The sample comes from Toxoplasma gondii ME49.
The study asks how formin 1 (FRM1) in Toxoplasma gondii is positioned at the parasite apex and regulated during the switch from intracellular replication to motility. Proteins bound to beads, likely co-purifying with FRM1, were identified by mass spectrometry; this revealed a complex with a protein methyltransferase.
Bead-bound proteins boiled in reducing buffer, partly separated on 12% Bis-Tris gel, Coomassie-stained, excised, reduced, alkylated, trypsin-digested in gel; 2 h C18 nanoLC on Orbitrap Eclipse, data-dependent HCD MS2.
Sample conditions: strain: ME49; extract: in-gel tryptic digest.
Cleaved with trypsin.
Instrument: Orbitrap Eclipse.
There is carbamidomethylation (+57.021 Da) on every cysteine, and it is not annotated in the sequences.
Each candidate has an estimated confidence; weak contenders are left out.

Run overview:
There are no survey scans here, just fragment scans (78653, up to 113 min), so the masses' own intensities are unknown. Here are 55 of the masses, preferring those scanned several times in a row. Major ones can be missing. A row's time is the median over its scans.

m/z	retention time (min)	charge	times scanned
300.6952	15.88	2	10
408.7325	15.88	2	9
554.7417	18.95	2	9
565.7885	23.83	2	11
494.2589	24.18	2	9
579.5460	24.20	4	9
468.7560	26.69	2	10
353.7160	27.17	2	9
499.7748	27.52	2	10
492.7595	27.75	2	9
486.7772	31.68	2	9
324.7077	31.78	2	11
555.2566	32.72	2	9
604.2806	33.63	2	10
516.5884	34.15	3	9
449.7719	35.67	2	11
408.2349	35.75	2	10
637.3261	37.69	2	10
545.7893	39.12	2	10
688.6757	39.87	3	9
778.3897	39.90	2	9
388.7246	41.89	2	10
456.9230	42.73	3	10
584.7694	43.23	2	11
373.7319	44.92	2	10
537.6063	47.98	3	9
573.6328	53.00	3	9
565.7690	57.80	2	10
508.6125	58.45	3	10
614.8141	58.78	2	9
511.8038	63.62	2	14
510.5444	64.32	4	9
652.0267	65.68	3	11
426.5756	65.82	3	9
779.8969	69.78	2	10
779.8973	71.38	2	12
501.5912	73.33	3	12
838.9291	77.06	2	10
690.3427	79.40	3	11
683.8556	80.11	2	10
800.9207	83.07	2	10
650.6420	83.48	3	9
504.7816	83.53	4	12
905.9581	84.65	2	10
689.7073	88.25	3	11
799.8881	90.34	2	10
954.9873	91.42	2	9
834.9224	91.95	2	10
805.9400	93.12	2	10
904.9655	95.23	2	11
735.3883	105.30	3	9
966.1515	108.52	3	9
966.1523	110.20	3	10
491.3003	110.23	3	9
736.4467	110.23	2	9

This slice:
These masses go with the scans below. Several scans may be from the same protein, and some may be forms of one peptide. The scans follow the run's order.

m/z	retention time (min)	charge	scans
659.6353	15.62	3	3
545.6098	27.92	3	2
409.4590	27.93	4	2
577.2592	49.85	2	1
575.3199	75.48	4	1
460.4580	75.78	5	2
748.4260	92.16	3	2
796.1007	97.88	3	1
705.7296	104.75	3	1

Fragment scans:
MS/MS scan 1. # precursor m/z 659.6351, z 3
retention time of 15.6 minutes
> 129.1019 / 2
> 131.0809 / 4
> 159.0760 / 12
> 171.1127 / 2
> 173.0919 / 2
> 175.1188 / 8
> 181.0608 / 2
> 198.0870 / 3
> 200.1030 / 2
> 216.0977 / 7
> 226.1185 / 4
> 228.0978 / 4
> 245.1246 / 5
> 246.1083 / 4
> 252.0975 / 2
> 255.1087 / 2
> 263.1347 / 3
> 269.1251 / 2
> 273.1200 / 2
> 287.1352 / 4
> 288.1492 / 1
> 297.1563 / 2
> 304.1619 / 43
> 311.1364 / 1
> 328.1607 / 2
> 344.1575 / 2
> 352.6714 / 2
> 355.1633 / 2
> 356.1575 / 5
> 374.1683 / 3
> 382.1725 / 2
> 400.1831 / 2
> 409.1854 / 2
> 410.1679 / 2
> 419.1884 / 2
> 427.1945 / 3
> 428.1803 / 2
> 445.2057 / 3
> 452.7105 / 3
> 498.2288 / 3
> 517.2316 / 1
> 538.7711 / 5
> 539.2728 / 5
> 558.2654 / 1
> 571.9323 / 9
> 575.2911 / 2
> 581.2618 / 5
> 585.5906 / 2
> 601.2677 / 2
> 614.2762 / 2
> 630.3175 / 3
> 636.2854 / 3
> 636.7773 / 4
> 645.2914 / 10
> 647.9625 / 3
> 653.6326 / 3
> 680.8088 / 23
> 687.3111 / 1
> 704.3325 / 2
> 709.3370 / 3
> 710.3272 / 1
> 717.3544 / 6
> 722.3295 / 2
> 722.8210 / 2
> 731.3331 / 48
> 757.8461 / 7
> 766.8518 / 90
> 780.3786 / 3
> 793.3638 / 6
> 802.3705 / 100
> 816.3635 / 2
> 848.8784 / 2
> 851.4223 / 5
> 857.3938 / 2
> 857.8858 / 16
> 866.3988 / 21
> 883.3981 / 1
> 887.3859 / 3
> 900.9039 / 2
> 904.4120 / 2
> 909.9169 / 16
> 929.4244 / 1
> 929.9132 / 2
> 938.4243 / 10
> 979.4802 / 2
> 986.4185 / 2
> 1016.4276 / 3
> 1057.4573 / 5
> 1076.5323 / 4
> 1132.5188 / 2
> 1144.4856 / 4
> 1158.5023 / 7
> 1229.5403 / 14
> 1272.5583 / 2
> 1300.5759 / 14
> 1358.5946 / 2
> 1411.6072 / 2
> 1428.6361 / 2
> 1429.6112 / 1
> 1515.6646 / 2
Matched peaks: 175.1188 y1, 304.1619 y2, 419.1884 y3, 575.2911 y4, 288.1492 y4^2, 704.3325 y5, 352.6714 y5^2, 904.4120 y7, 452.7105 y7^2, 517.2316 y8^2, 581.2618 y9^2, 645.2914 y10^2, 680.8088 y11^2, 731.3331 y12^2, 766.8518 y13^2, 802.3705 y14^2, 866.3988 y15^2, 909.9169 y16^2, 938.4243 y17^2, 159.0760 b2, 246.1083 b3, 374.1683 b4, 445.2057 b5, 287.1352 y2-NH3, 558.2654 y4-NH3, 687.3111 y5-NH3, 344.1575 y5-NH3^2, 887.3859 y7-NH3, 1016.4276 y8-NH3, 1144.4856 y9-NH3, 1272.5583 y10-NH3, 636.2854 y10-H2O^2, 636.7773 y10-NH3^2, 722.3295 y12-H2O^2, 722.8210 y12-NH3^2, 1515.6646 y13-NH3, 757.8461 y13-H2O^2, 793.3638 y14-H2O^2, 857.3938 y15-H2O^2, 857.8858 y15-NH3^2, 900.9039 y16-H2O^2, 929.4244 y17-H2O^2, 929.9132 y17-NH3^2, 228.0978 b3-H2O, 356.1575 b4-H2O, 427.1945 b5-H2O, 428.1803 b5-NH3, 498.2288 b6-H2O, 131.0809 a2, 653.6326 precursor-H2O^3, 173.0919 int AT, 198.0870 int SQ-H2O, 200.1030 int QA, 216.0977 int SQ, 255.1087 int GSQ-H2O, 273.1200 int GSQ, 328.1607 int AQQ
Candidate peptides:
1) TGSQAATAQQEAEERDER [99%]
From: FACT complex subunit (FACT140, A0A125YHC4)

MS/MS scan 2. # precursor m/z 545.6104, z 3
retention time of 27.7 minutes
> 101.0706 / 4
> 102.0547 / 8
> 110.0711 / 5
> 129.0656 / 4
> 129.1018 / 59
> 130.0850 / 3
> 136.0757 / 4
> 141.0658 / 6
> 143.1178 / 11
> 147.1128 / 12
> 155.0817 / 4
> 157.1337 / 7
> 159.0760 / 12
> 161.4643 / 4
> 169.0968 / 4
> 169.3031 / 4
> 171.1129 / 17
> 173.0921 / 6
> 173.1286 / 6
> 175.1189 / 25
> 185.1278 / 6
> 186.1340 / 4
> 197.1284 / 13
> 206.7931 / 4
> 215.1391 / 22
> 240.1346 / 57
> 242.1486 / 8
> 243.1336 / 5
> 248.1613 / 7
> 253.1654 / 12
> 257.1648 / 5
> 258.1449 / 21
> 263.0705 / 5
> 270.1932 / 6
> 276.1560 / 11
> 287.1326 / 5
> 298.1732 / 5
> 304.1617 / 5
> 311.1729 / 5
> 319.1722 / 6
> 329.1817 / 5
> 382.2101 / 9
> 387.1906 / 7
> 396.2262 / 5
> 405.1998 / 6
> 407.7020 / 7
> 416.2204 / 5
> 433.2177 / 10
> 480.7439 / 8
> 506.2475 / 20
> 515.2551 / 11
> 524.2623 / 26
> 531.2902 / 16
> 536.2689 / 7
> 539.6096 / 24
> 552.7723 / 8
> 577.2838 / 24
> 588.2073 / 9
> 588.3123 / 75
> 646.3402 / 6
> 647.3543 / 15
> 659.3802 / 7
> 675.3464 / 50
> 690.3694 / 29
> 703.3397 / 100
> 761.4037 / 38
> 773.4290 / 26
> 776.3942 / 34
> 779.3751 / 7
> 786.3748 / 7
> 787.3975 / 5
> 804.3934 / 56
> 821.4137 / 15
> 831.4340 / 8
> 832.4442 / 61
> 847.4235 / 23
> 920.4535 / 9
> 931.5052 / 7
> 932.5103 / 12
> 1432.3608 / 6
Matched peaks: 175.1189 y1, 304.1617 y2, 531.2902 y5, 588.3123 y6, 703.3397 y7, 831.4340 y8, 416.2204 y8^2, 480.7439 y9^2, 270.1932 b2, 675.3464 b5, 804.3934 b6, 524.2623 b8^2, 552.7723 b9^2, 287.1326 y2-NH3, 253.1654 b2-NH3, 786.3748 b6-H2O, 515.2551 b8-H2O^2, 647.3543 a5, 776.3942 a6, 539.6096 precursor-H2O^3, 387.1906 int EEK, 433.2177 int RFE, 102.0547 immonium E
Candidate peptides:
1) LRFEEEKDGGGLER [99%]
From: FACT complex subunit (FACT140, A0A125YHC4)
Probable co-eluting peptide: GTVAALATEEK/2 at m/z 545.29, with 147.1128 y1, 159.0760 b2, 258.1449 b3, 276.1560 y2, 329.1817 b4, 405.1998 y3, 506.2475 y4, 577.2838 y5, 690.3694 y6, 761.4037 y7, 832.4442 y8

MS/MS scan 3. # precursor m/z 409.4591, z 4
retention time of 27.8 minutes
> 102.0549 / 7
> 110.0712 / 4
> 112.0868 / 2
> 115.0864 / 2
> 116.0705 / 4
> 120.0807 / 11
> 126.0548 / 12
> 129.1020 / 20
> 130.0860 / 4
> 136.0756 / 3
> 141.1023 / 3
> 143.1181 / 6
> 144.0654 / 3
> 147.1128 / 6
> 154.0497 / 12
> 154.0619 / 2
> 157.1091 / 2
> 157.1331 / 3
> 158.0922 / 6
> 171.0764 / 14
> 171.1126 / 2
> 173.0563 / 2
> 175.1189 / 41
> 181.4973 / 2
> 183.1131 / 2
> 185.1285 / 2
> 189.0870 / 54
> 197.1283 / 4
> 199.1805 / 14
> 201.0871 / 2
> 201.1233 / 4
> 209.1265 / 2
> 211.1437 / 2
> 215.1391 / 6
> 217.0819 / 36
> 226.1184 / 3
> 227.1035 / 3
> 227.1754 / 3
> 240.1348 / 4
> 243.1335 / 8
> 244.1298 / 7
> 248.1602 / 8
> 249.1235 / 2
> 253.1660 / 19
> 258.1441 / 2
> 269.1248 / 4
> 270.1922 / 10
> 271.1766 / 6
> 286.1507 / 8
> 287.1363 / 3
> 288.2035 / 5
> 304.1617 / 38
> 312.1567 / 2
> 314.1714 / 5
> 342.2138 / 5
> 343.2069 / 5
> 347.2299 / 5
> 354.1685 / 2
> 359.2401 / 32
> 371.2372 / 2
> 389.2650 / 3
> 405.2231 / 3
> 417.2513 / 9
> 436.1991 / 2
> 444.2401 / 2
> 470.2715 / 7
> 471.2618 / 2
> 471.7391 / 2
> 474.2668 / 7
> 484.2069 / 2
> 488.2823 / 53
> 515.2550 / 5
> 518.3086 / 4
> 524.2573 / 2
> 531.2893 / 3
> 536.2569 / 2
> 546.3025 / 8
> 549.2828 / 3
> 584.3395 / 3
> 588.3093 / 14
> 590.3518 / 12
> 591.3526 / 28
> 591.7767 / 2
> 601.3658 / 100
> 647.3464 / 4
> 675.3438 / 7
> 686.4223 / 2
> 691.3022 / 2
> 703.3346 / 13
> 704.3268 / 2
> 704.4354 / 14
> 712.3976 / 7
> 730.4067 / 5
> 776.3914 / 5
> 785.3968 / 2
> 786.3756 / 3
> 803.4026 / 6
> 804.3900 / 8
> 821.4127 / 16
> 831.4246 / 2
Same neutral mass as scan 2, at another charge and at about the same time. The peaks in common include that scan's b6, b8^2, y1, y2, y5, y6, y7 and y8.
Matched peaks: 175.1189 y1, 304.1617 y2, 209.1265 y3^2, 474.2668 y4, 531.2893 y5, 588.3093 y6, 703.3346 y7, 831.4246 y8, 270.1922 b2, 546.3025 b4, 675.3438 b5, 804.3900 b6, 524.2573 b8^2, 157.1091 y1-H2O, 158.0922 y1-NH3, 286.1507 y2-H2O, 287.1363 y2-NH3, 471.7391 y9-H2O^2, 536.2569 y10-H2O^2, 253.1660 b2-NH3, 786.3756 b6-H2O, 515.2550 b8-H2O^2, 389.2650 a3, 518.3086 a4, 647.3464 a5, 776.3914 a6, 102.0549 immonium E, 112.0868 immonium R-NH3, 120.0807 immonium F
Candidate peptides:
1) LRFEEEKDGGGLER [99%]
From: FACT complex subunit (FACT140, A0A125YHC4)

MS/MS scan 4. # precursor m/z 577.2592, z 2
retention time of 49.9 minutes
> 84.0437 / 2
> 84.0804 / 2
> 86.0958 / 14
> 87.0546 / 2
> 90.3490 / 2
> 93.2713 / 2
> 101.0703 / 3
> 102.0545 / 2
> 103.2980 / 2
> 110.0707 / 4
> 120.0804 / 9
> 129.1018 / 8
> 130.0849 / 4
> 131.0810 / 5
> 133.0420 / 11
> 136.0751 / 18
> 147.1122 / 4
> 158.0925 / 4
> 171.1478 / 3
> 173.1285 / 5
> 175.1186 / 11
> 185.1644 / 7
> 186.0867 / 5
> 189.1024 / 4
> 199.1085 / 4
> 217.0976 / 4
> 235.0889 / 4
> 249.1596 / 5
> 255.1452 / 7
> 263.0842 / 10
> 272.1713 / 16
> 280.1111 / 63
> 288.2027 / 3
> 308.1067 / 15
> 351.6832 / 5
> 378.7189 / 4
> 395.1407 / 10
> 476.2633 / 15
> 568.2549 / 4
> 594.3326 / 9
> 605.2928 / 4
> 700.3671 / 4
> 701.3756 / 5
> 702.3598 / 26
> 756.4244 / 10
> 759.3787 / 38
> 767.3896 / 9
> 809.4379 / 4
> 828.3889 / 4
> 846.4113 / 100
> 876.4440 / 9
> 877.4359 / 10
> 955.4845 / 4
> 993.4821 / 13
Matched peaks: 175.1186 y1, 272.1713 y2, 476.2633 y4, 702.3598 y6, 351.6832 y6^2, 759.3787 y7, 846.4113 y8, 993.4821 y9, 308.1067 b2, 395.1407 b3, 158.0925 y1-NH3, 255.1452 y2-NH3, 828.3889 y8-H2O, 133.0420 a1, 280.1111 a2, 568.2549 precursor-H2O^2, 84.0437 immonium E-H2O, 102.0545 immonium E, 120.0804 immonium F
Candidate peptides:
1) CFSGPEGFPR [99%]
From: FACT complex subunit (FACT140, A0A125YHC4)

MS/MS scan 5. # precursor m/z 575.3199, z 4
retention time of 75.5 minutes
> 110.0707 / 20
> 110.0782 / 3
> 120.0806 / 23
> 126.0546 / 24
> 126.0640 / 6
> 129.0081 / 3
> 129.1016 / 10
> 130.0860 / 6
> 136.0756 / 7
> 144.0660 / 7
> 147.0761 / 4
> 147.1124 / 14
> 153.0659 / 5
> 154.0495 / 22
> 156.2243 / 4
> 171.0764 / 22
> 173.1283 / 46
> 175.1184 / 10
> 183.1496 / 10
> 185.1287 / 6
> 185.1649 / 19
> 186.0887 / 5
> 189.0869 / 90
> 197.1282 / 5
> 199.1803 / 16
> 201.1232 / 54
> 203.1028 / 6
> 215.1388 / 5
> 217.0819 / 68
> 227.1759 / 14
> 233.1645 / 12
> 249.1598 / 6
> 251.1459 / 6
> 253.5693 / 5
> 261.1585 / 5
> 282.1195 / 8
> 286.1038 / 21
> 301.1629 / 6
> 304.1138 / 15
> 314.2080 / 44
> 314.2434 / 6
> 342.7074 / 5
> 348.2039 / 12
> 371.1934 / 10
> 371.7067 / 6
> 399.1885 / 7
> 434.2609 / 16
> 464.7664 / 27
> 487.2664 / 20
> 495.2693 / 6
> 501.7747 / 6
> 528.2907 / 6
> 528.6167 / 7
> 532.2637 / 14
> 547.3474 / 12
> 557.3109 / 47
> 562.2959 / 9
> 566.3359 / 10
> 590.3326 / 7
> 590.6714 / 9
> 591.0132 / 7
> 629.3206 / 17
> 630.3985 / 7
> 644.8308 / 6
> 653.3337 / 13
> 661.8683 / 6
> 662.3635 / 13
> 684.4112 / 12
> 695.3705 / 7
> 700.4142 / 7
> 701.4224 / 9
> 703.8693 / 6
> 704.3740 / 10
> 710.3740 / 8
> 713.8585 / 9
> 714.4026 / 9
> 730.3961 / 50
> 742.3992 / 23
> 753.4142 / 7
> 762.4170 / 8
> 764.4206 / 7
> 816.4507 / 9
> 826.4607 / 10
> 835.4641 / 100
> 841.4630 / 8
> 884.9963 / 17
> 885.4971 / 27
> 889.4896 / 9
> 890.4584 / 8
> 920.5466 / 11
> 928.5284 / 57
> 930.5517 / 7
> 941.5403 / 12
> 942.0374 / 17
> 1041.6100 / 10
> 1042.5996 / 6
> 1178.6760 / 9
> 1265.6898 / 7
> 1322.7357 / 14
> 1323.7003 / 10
Matched peaks: 147.1124 y1, 434.2609 y4, 547.3474 y5, 684.4112 y6, 342.7074 y6^2, 928.5284 y8, 464.7664 y8^2, 1041.6100 y9, 1178.6760 y10, 1265.6898 y11, 1322.7357 y12, 661.8683 y12^2, 730.3961 y13^2, 487.2664 y13^3, 835.4641 y15^2, 557.3109 y15^3, 884.9963 y16^2, 590.3326 y16^3, 941.5403 y17^2, 217.0819 b2, 304.1138 b3, 129.1016 y1-H2O, 130.0860 y1-NH3, 826.4607 y15-H2O^2, 286.1038 b3-H2O, 399.1885 b4-H2O, 189.0869 a2, 173.1283 int SL-CO, 197.1282 int VP, 199.1803 int LL-CO, 201.1232 int SL, 227.1759 int LL, 282.1195 int HGS, 314.2080 int SLL, 348.2039 int PIH, 495.2693 int HLPF, 629.3206 int PIHGSH, 110.0707 immonium H, 120.0806 immonium F, 590.6714 y16^3 iso1, 885.4971 y16^2 iso1, 942.0374 y17^2 iso1
Candidate peptides:
1) SESLLVPIHGSHLPFHLSTVK [99%]
From: FACT complex subunit (FACT140, A0A125YHC4)

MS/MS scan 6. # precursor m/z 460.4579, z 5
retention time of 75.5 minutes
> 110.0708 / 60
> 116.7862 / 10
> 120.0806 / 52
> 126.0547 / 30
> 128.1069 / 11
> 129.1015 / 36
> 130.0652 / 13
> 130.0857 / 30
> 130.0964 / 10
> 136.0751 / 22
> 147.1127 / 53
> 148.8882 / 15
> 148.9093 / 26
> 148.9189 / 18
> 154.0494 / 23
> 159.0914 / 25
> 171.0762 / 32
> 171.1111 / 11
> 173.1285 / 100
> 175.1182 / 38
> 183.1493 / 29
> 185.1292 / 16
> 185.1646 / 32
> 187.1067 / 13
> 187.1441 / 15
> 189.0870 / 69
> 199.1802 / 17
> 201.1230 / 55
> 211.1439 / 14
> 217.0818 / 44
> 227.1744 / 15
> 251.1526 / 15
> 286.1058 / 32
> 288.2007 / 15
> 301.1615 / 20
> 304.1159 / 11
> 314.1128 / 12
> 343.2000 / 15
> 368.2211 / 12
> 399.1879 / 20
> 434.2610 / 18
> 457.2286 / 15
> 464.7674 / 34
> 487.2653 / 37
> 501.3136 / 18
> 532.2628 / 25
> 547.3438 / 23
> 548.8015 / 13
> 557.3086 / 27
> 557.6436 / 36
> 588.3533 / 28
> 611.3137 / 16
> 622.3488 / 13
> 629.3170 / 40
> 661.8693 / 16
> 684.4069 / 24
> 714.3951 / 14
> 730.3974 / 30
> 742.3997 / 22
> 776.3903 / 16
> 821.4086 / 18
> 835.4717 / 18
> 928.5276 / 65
The same neutral mass as scan 5, at another charge and at about the same time. Shared peaks include that scan's y6, y8, y8^2, y12^2, y13^2, y13^3, y15^2 and y15^3.
Matched peaks: 147.1127 y1, 434.2610 y4, 547.3438 y5, 684.4069 y6, 928.5276 y8, 464.7674 y8^2, 661.8693 y12^2, 730.3974 y13^2, 487.2653 y13^3, 835.4717 y15^2, 557.3086 y15^3, 217.0818 b2, 304.1159 b3, 622.3488 b17^3, 129.1015 y1-H2O, 130.0857 y1-NH3, 286.1058 b3-H2O, 399.1879 b4-H2O, 189.0870 a2, 173.1285 int SL-CO, 183.1493 int PI-CO, 199.1802 int LL-CO, 201.1230 int SL, 211.1439 int PI, 227.1744 int LL, 251.1526 int IH, 629.3170 int PIHGSH, 110.0708 immonium H, 120.0806 immonium F, 557.6436 y15^3 iso1
Candidate peptides:
1) SESLLVPIHGSHLPFHLSTVK [99%]
From: FACT complex subunit (FACT140, A0A125YHC4)

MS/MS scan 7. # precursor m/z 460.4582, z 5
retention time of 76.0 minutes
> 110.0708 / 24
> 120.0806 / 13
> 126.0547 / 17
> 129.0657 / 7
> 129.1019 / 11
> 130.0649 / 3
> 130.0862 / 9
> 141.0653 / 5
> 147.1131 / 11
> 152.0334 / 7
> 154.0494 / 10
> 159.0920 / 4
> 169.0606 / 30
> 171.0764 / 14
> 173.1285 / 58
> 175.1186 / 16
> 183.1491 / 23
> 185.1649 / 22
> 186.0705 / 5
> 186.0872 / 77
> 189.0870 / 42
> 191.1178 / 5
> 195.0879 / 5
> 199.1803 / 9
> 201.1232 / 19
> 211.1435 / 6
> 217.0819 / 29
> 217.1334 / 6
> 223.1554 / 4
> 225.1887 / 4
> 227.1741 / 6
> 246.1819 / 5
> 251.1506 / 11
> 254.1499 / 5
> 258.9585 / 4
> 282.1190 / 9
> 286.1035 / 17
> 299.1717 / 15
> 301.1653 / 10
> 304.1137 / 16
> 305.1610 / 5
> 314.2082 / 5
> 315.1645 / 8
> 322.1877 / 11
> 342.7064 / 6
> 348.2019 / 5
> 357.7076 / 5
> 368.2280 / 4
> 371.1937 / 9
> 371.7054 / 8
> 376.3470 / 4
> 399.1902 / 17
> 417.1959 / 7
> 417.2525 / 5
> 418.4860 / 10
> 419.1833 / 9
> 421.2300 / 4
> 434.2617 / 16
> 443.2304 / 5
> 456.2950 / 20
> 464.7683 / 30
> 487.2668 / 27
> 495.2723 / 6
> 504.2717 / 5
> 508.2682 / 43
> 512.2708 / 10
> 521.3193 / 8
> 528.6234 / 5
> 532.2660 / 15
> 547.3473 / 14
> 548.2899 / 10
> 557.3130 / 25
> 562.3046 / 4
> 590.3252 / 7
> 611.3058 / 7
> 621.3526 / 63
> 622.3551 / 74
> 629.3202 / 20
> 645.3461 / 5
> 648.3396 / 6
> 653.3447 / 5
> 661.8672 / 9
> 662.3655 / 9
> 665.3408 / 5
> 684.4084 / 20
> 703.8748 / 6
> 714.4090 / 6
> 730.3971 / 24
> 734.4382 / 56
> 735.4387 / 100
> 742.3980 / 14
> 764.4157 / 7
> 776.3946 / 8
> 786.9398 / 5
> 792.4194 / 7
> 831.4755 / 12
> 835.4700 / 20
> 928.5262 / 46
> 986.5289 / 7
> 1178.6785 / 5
Same precursor as scan 6 and at about the same time. Recurring here: scan 6's y6, y8, y8^2, y12^2, y13^2, y13^3, y15^2 and y15^3.
Matched peaks: 147.1131 y1, 246.1819 y2, 434.2617 y4, 547.3473 y5, 684.4084 y6, 342.7064 y6^2, 831.4755 y7, 928.5262 y8, 464.7683 y8^2, 1178.6785 y10, 661.8672 y12^2, 730.3971 y13^2, 487.2668 y13^3, 786.9398 y14^2, 835.4700 y15^2, 557.3130 y15^3, 217.0819 b2, 304.1137 b3, 417.1959 b4, 129.1019 y1-H2O, 130.0862 y1-NH3, 286.1035 b3-H2O, 399.1902 b4-H2O, 512.2708 b5-H2O, 189.0870 a2, 282.1190 int HGS, 314.2082 int SLL, 348.2019 int PIH, 419.1833 int HGSH, 495.2723 int HLPF, 629.3202 int PIHGSH, 110.0708 immonium H, 120.0806 immonium F, 662.3655 y12^2 iso1
Candidate peptides:
1) SESLLVPIHGSHLPFHLSTVK [99%]
From: FACT complex subunit (FACT140, A0A125YHC4)

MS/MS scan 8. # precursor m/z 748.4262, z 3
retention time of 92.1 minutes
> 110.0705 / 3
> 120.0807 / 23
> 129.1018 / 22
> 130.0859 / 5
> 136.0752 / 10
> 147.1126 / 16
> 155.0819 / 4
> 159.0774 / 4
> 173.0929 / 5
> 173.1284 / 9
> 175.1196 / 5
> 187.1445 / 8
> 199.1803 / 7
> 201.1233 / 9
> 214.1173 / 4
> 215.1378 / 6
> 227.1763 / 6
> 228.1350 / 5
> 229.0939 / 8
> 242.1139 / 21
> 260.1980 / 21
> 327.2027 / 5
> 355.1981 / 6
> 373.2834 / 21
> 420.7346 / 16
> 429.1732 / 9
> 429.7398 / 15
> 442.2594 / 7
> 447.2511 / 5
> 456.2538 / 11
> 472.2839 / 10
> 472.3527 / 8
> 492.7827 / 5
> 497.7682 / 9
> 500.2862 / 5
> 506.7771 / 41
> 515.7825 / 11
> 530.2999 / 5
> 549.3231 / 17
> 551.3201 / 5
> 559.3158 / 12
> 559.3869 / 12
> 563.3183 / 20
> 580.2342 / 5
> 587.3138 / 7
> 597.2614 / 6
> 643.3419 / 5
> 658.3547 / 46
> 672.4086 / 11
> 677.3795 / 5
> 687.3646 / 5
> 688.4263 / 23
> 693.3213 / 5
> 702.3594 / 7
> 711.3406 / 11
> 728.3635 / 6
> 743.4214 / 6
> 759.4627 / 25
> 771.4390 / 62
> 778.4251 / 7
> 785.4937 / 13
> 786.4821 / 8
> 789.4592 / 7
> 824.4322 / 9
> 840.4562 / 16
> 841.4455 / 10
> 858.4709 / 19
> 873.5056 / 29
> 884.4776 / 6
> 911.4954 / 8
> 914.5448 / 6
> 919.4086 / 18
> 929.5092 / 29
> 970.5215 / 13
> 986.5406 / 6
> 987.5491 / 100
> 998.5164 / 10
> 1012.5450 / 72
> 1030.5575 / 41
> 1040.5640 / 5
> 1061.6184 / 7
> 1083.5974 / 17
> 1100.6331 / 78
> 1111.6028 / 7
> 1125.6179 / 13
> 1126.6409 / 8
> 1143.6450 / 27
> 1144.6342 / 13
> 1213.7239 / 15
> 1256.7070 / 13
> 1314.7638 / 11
Matched peaks: 147.1126 y1, 260.1980 y2, 373.2834 y3, 187.1445 y3^2, 472.3527 y4, 559.3869 y5, 688.4263 y6, 759.4627 y7, 873.5056 y8, 987.5491 y9, 1100.6331 y10, 1213.7239 y11, 1314.7638 y12, 530.2999 b6, 587.3138 b7, 658.3547 b8, 771.4390 b9, 858.4709 b10, 429.7398 b10^2, 929.5092 b11, 1030.5575 b12, 515.7825 b12^2, 1143.6450 b13, 778.4251 b17^2, 129.1018 y1-H2O, 130.0859 y1-NH3, 970.5215 y9-NH3, 1083.5974 y10-NH3, 355.1981 b4-NH3, 456.2538 b5-NH3, 228.1350 b5-H2O^2, 840.4562 b10-H2O, 841.4455 b10-NH3, 420.7346 b10-H2O^2, 911.4954 b11-H2O, 1012.5450 b12-H2O, 506.7771 b12-H2O^2, 1125.6179 b13-H2O, 563.3183 b13-H2O^2, 677.3795 b15-NH3^2, 1040.5640 b22-NH3^2, 155.0819 int AT-H2O, 159.0774 int TG, 173.0929 int AT, 173.1284 int IS-CO, 199.1803 int IL-CO, 201.1233 int IS, 215.1378 int TI, 227.1763 int IL, 229.0939 int NN, 429.1732 int NNAE
Candidate peptides:
1) KAATTGGAISATILNNAESVILK [99%]
From: FACT complex subunit (FACT140, A0A125YHC4)

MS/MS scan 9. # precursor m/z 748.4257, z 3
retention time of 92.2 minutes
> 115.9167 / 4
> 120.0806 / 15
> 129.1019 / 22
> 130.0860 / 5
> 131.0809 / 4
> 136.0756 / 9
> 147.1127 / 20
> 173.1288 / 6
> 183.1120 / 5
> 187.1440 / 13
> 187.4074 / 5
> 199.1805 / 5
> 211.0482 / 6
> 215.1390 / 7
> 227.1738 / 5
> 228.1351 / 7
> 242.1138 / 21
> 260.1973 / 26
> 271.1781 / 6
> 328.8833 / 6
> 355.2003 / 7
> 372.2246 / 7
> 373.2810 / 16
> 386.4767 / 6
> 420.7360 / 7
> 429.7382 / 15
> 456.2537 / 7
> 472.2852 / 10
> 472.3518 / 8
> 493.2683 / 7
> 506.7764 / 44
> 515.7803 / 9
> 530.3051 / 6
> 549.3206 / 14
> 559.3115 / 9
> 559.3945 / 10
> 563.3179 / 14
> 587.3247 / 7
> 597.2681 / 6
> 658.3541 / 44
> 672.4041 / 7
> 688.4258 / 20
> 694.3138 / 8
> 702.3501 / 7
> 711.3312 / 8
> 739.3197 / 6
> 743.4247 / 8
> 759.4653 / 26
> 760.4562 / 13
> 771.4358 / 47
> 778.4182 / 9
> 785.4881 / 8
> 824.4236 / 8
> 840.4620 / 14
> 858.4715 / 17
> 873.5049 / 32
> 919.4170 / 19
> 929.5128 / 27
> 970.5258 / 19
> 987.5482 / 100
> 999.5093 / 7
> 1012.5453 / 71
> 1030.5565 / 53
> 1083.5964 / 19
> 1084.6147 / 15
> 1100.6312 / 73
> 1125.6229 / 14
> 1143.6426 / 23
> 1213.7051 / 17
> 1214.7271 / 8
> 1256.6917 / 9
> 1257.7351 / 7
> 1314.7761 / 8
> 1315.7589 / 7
The same precursor as scan 8 and at about the same time. The peaks in common include scan 8's y4, y6, y7, y8, y9, y10, y11 and y12.
Matched peaks: 147.1127 y1, 260.1973 y2, 373.2810 y3, 187.1440 y3^2, 472.3518 y4, 688.4258 y6, 759.4653 y7, 873.5049 y8, 987.5482 y9, 1100.6312 y10, 1213.7051 y11, 1314.7761 y12, 271.1781 b3, 372.2246 b4, 658.3541 b8, 771.4358 b9, 858.4715 b10, 429.7382 b10^2, 929.5128 b11, 1030.5565 b12, 515.7803 b12^2, 1143.6426 b13, 778.4182 b17^2, 129.1019 y1-H2O, 130.0860 y1-NH3, 970.5258 y9-NH3, 1083.5964 y10-NH3, 183.1120 b2-NH3, 355.2003 b4-NH3, 228.1351 b5-H2O^2, 840.4620 b10-H2O, 420.7360 b10-H2O^2, 1012.5453 b12-H2O, 506.7764 b12-H2O^2, 1125.6229 b13-H2O, 563.3179 b13-H2O^2, 199.1805 int IL-CO, 215.1390 int TI, 227.1738 int IL
Candidate peptides:
1) KAATTGGAISATILNNAESVILK [99%]
From: FACT complex subunit (FACT140, A0A125YHC4)

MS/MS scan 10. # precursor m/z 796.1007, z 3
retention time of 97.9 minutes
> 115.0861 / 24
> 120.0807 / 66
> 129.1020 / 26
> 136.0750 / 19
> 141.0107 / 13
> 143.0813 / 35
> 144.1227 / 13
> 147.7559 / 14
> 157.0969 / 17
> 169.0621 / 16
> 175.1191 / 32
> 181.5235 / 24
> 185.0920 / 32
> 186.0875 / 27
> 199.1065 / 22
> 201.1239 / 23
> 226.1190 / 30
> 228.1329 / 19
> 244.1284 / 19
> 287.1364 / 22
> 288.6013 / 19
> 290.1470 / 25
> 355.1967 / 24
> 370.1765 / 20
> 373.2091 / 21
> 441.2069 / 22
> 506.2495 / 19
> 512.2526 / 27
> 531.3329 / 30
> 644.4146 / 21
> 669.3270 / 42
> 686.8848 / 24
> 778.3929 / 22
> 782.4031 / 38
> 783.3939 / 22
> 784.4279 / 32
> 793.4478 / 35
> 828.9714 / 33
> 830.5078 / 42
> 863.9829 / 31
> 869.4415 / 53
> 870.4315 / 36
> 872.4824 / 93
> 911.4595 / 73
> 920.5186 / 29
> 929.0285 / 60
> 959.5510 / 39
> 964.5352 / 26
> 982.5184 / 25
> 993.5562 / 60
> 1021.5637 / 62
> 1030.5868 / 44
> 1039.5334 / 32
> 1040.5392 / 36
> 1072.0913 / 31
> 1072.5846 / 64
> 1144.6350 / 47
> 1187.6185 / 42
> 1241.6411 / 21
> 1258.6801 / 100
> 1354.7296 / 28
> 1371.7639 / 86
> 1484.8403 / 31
Matched peaks: 175.1191 y1, 290.1470 y2, 531.3329 y4, 644.4146 y5, 830.5078 y7, 959.5510 y8, 1030.5868 y9, 1144.6350 y10, 1258.6801 y11, 1371.7639 y12, 1484.8403 y13, 793.4478 y14^2, 828.9714 y15^2, 872.4824 y16^2, 929.0285 y17^2, 964.5352 y18^2, 1021.5637 y20^2, 1072.0913 y21^2, 143.0813 b2, 244.1284 b3, 1241.6411 y11-NH3, 1354.7296 y12-NH3, 863.9829 y16-NH3^2, 920.5186 y17-NH3^2, 226.1190 b3-H2O, 441.2069 b6-H2O, 512.2526 b7-H2O, 783.3939 b10-H2O, 115.0861 a2, 186.0875 int NA, 201.1239 int IS, 228.1329 int LN, 287.1364 int TGGA, 373.2091 int ISAT, 1072.5846 y21^2 iso1
Candidate peptides:
1) AATTGGAISATILNNAESVILKDR [99%]
From: FACT complex subunit (FACT140, A0A125YHC4)

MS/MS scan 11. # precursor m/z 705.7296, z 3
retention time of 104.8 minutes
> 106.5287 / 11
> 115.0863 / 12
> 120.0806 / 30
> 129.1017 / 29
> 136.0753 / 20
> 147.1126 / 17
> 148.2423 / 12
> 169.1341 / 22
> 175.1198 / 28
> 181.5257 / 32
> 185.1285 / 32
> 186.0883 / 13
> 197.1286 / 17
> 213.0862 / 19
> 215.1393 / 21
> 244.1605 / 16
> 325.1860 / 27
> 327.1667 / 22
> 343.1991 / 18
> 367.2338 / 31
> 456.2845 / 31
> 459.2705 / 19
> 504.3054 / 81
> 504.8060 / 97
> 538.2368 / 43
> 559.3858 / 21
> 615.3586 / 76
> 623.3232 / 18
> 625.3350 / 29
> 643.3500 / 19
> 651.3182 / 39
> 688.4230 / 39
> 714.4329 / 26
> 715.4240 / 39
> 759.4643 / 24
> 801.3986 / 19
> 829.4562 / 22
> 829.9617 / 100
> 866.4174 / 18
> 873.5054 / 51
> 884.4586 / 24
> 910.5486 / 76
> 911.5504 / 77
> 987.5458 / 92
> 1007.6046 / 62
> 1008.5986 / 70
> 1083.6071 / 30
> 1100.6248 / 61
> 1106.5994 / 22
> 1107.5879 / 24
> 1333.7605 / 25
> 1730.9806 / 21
Relative to scan 9, the neutral mass is about 128.09 Da lighter. Shared peaks include scan 9's y1, y6, y7, y8, y9 and y10. Shifted by that mass: scan 9's b9 to 643.3500 (b8 here).
Matched peaks: 147.1126 y1, 559.3858 y5, 688.4230 y6, 759.4643 y7, 873.5054 y8, 987.5458 y9, 1100.6248 y10, 643.3500 b8, 801.3986 b10, 129.1017 y1-H2O, 1083.6071 y10-NH3, 327.1667 b4-H2O, 625.3350 b8-H2O, 884.4586 b11-H2O, 115.0863 a2, 186.0883 int GGA, 343.1991 int AISA
Candidate peptides:
1) AATTGGAISATILNNAESVILK [90%]
From: FACT complex subunit (FACT140, A0A125YHC4)

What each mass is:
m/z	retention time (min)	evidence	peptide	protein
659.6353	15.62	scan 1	TGSQAATAQQEAEERDER	FACT140
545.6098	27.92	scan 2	LRFEEEKDGGGLER	FACT140
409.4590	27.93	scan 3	LRFEEEKDGGGLER	FACT140
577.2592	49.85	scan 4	CFSGPEGFPR	FACT140
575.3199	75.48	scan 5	SESLLVPIHGSHLPFHLSTVK	FACT140
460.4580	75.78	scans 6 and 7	SESLLVPIHGSHLPFHLSTVK	FACT140
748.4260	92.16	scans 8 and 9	KAATTGGAISATILNNAESVILK	FACT140
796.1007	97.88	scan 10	AATTGGAISATILNNAESVILKDR	FACT140
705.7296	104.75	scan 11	AATTGGAISATILNNAESVILK	FACT140

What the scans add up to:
- Scans 1, 2, 3, 4, 5, 6, 7, 8, 9, 10 and 11: 7 peptides of FACT complex subunit (FACT140, A0A125YHC4). These scans cover residues 570-594, 599-616, 630-643, 656-665 and 678-698 of its 1198 residues.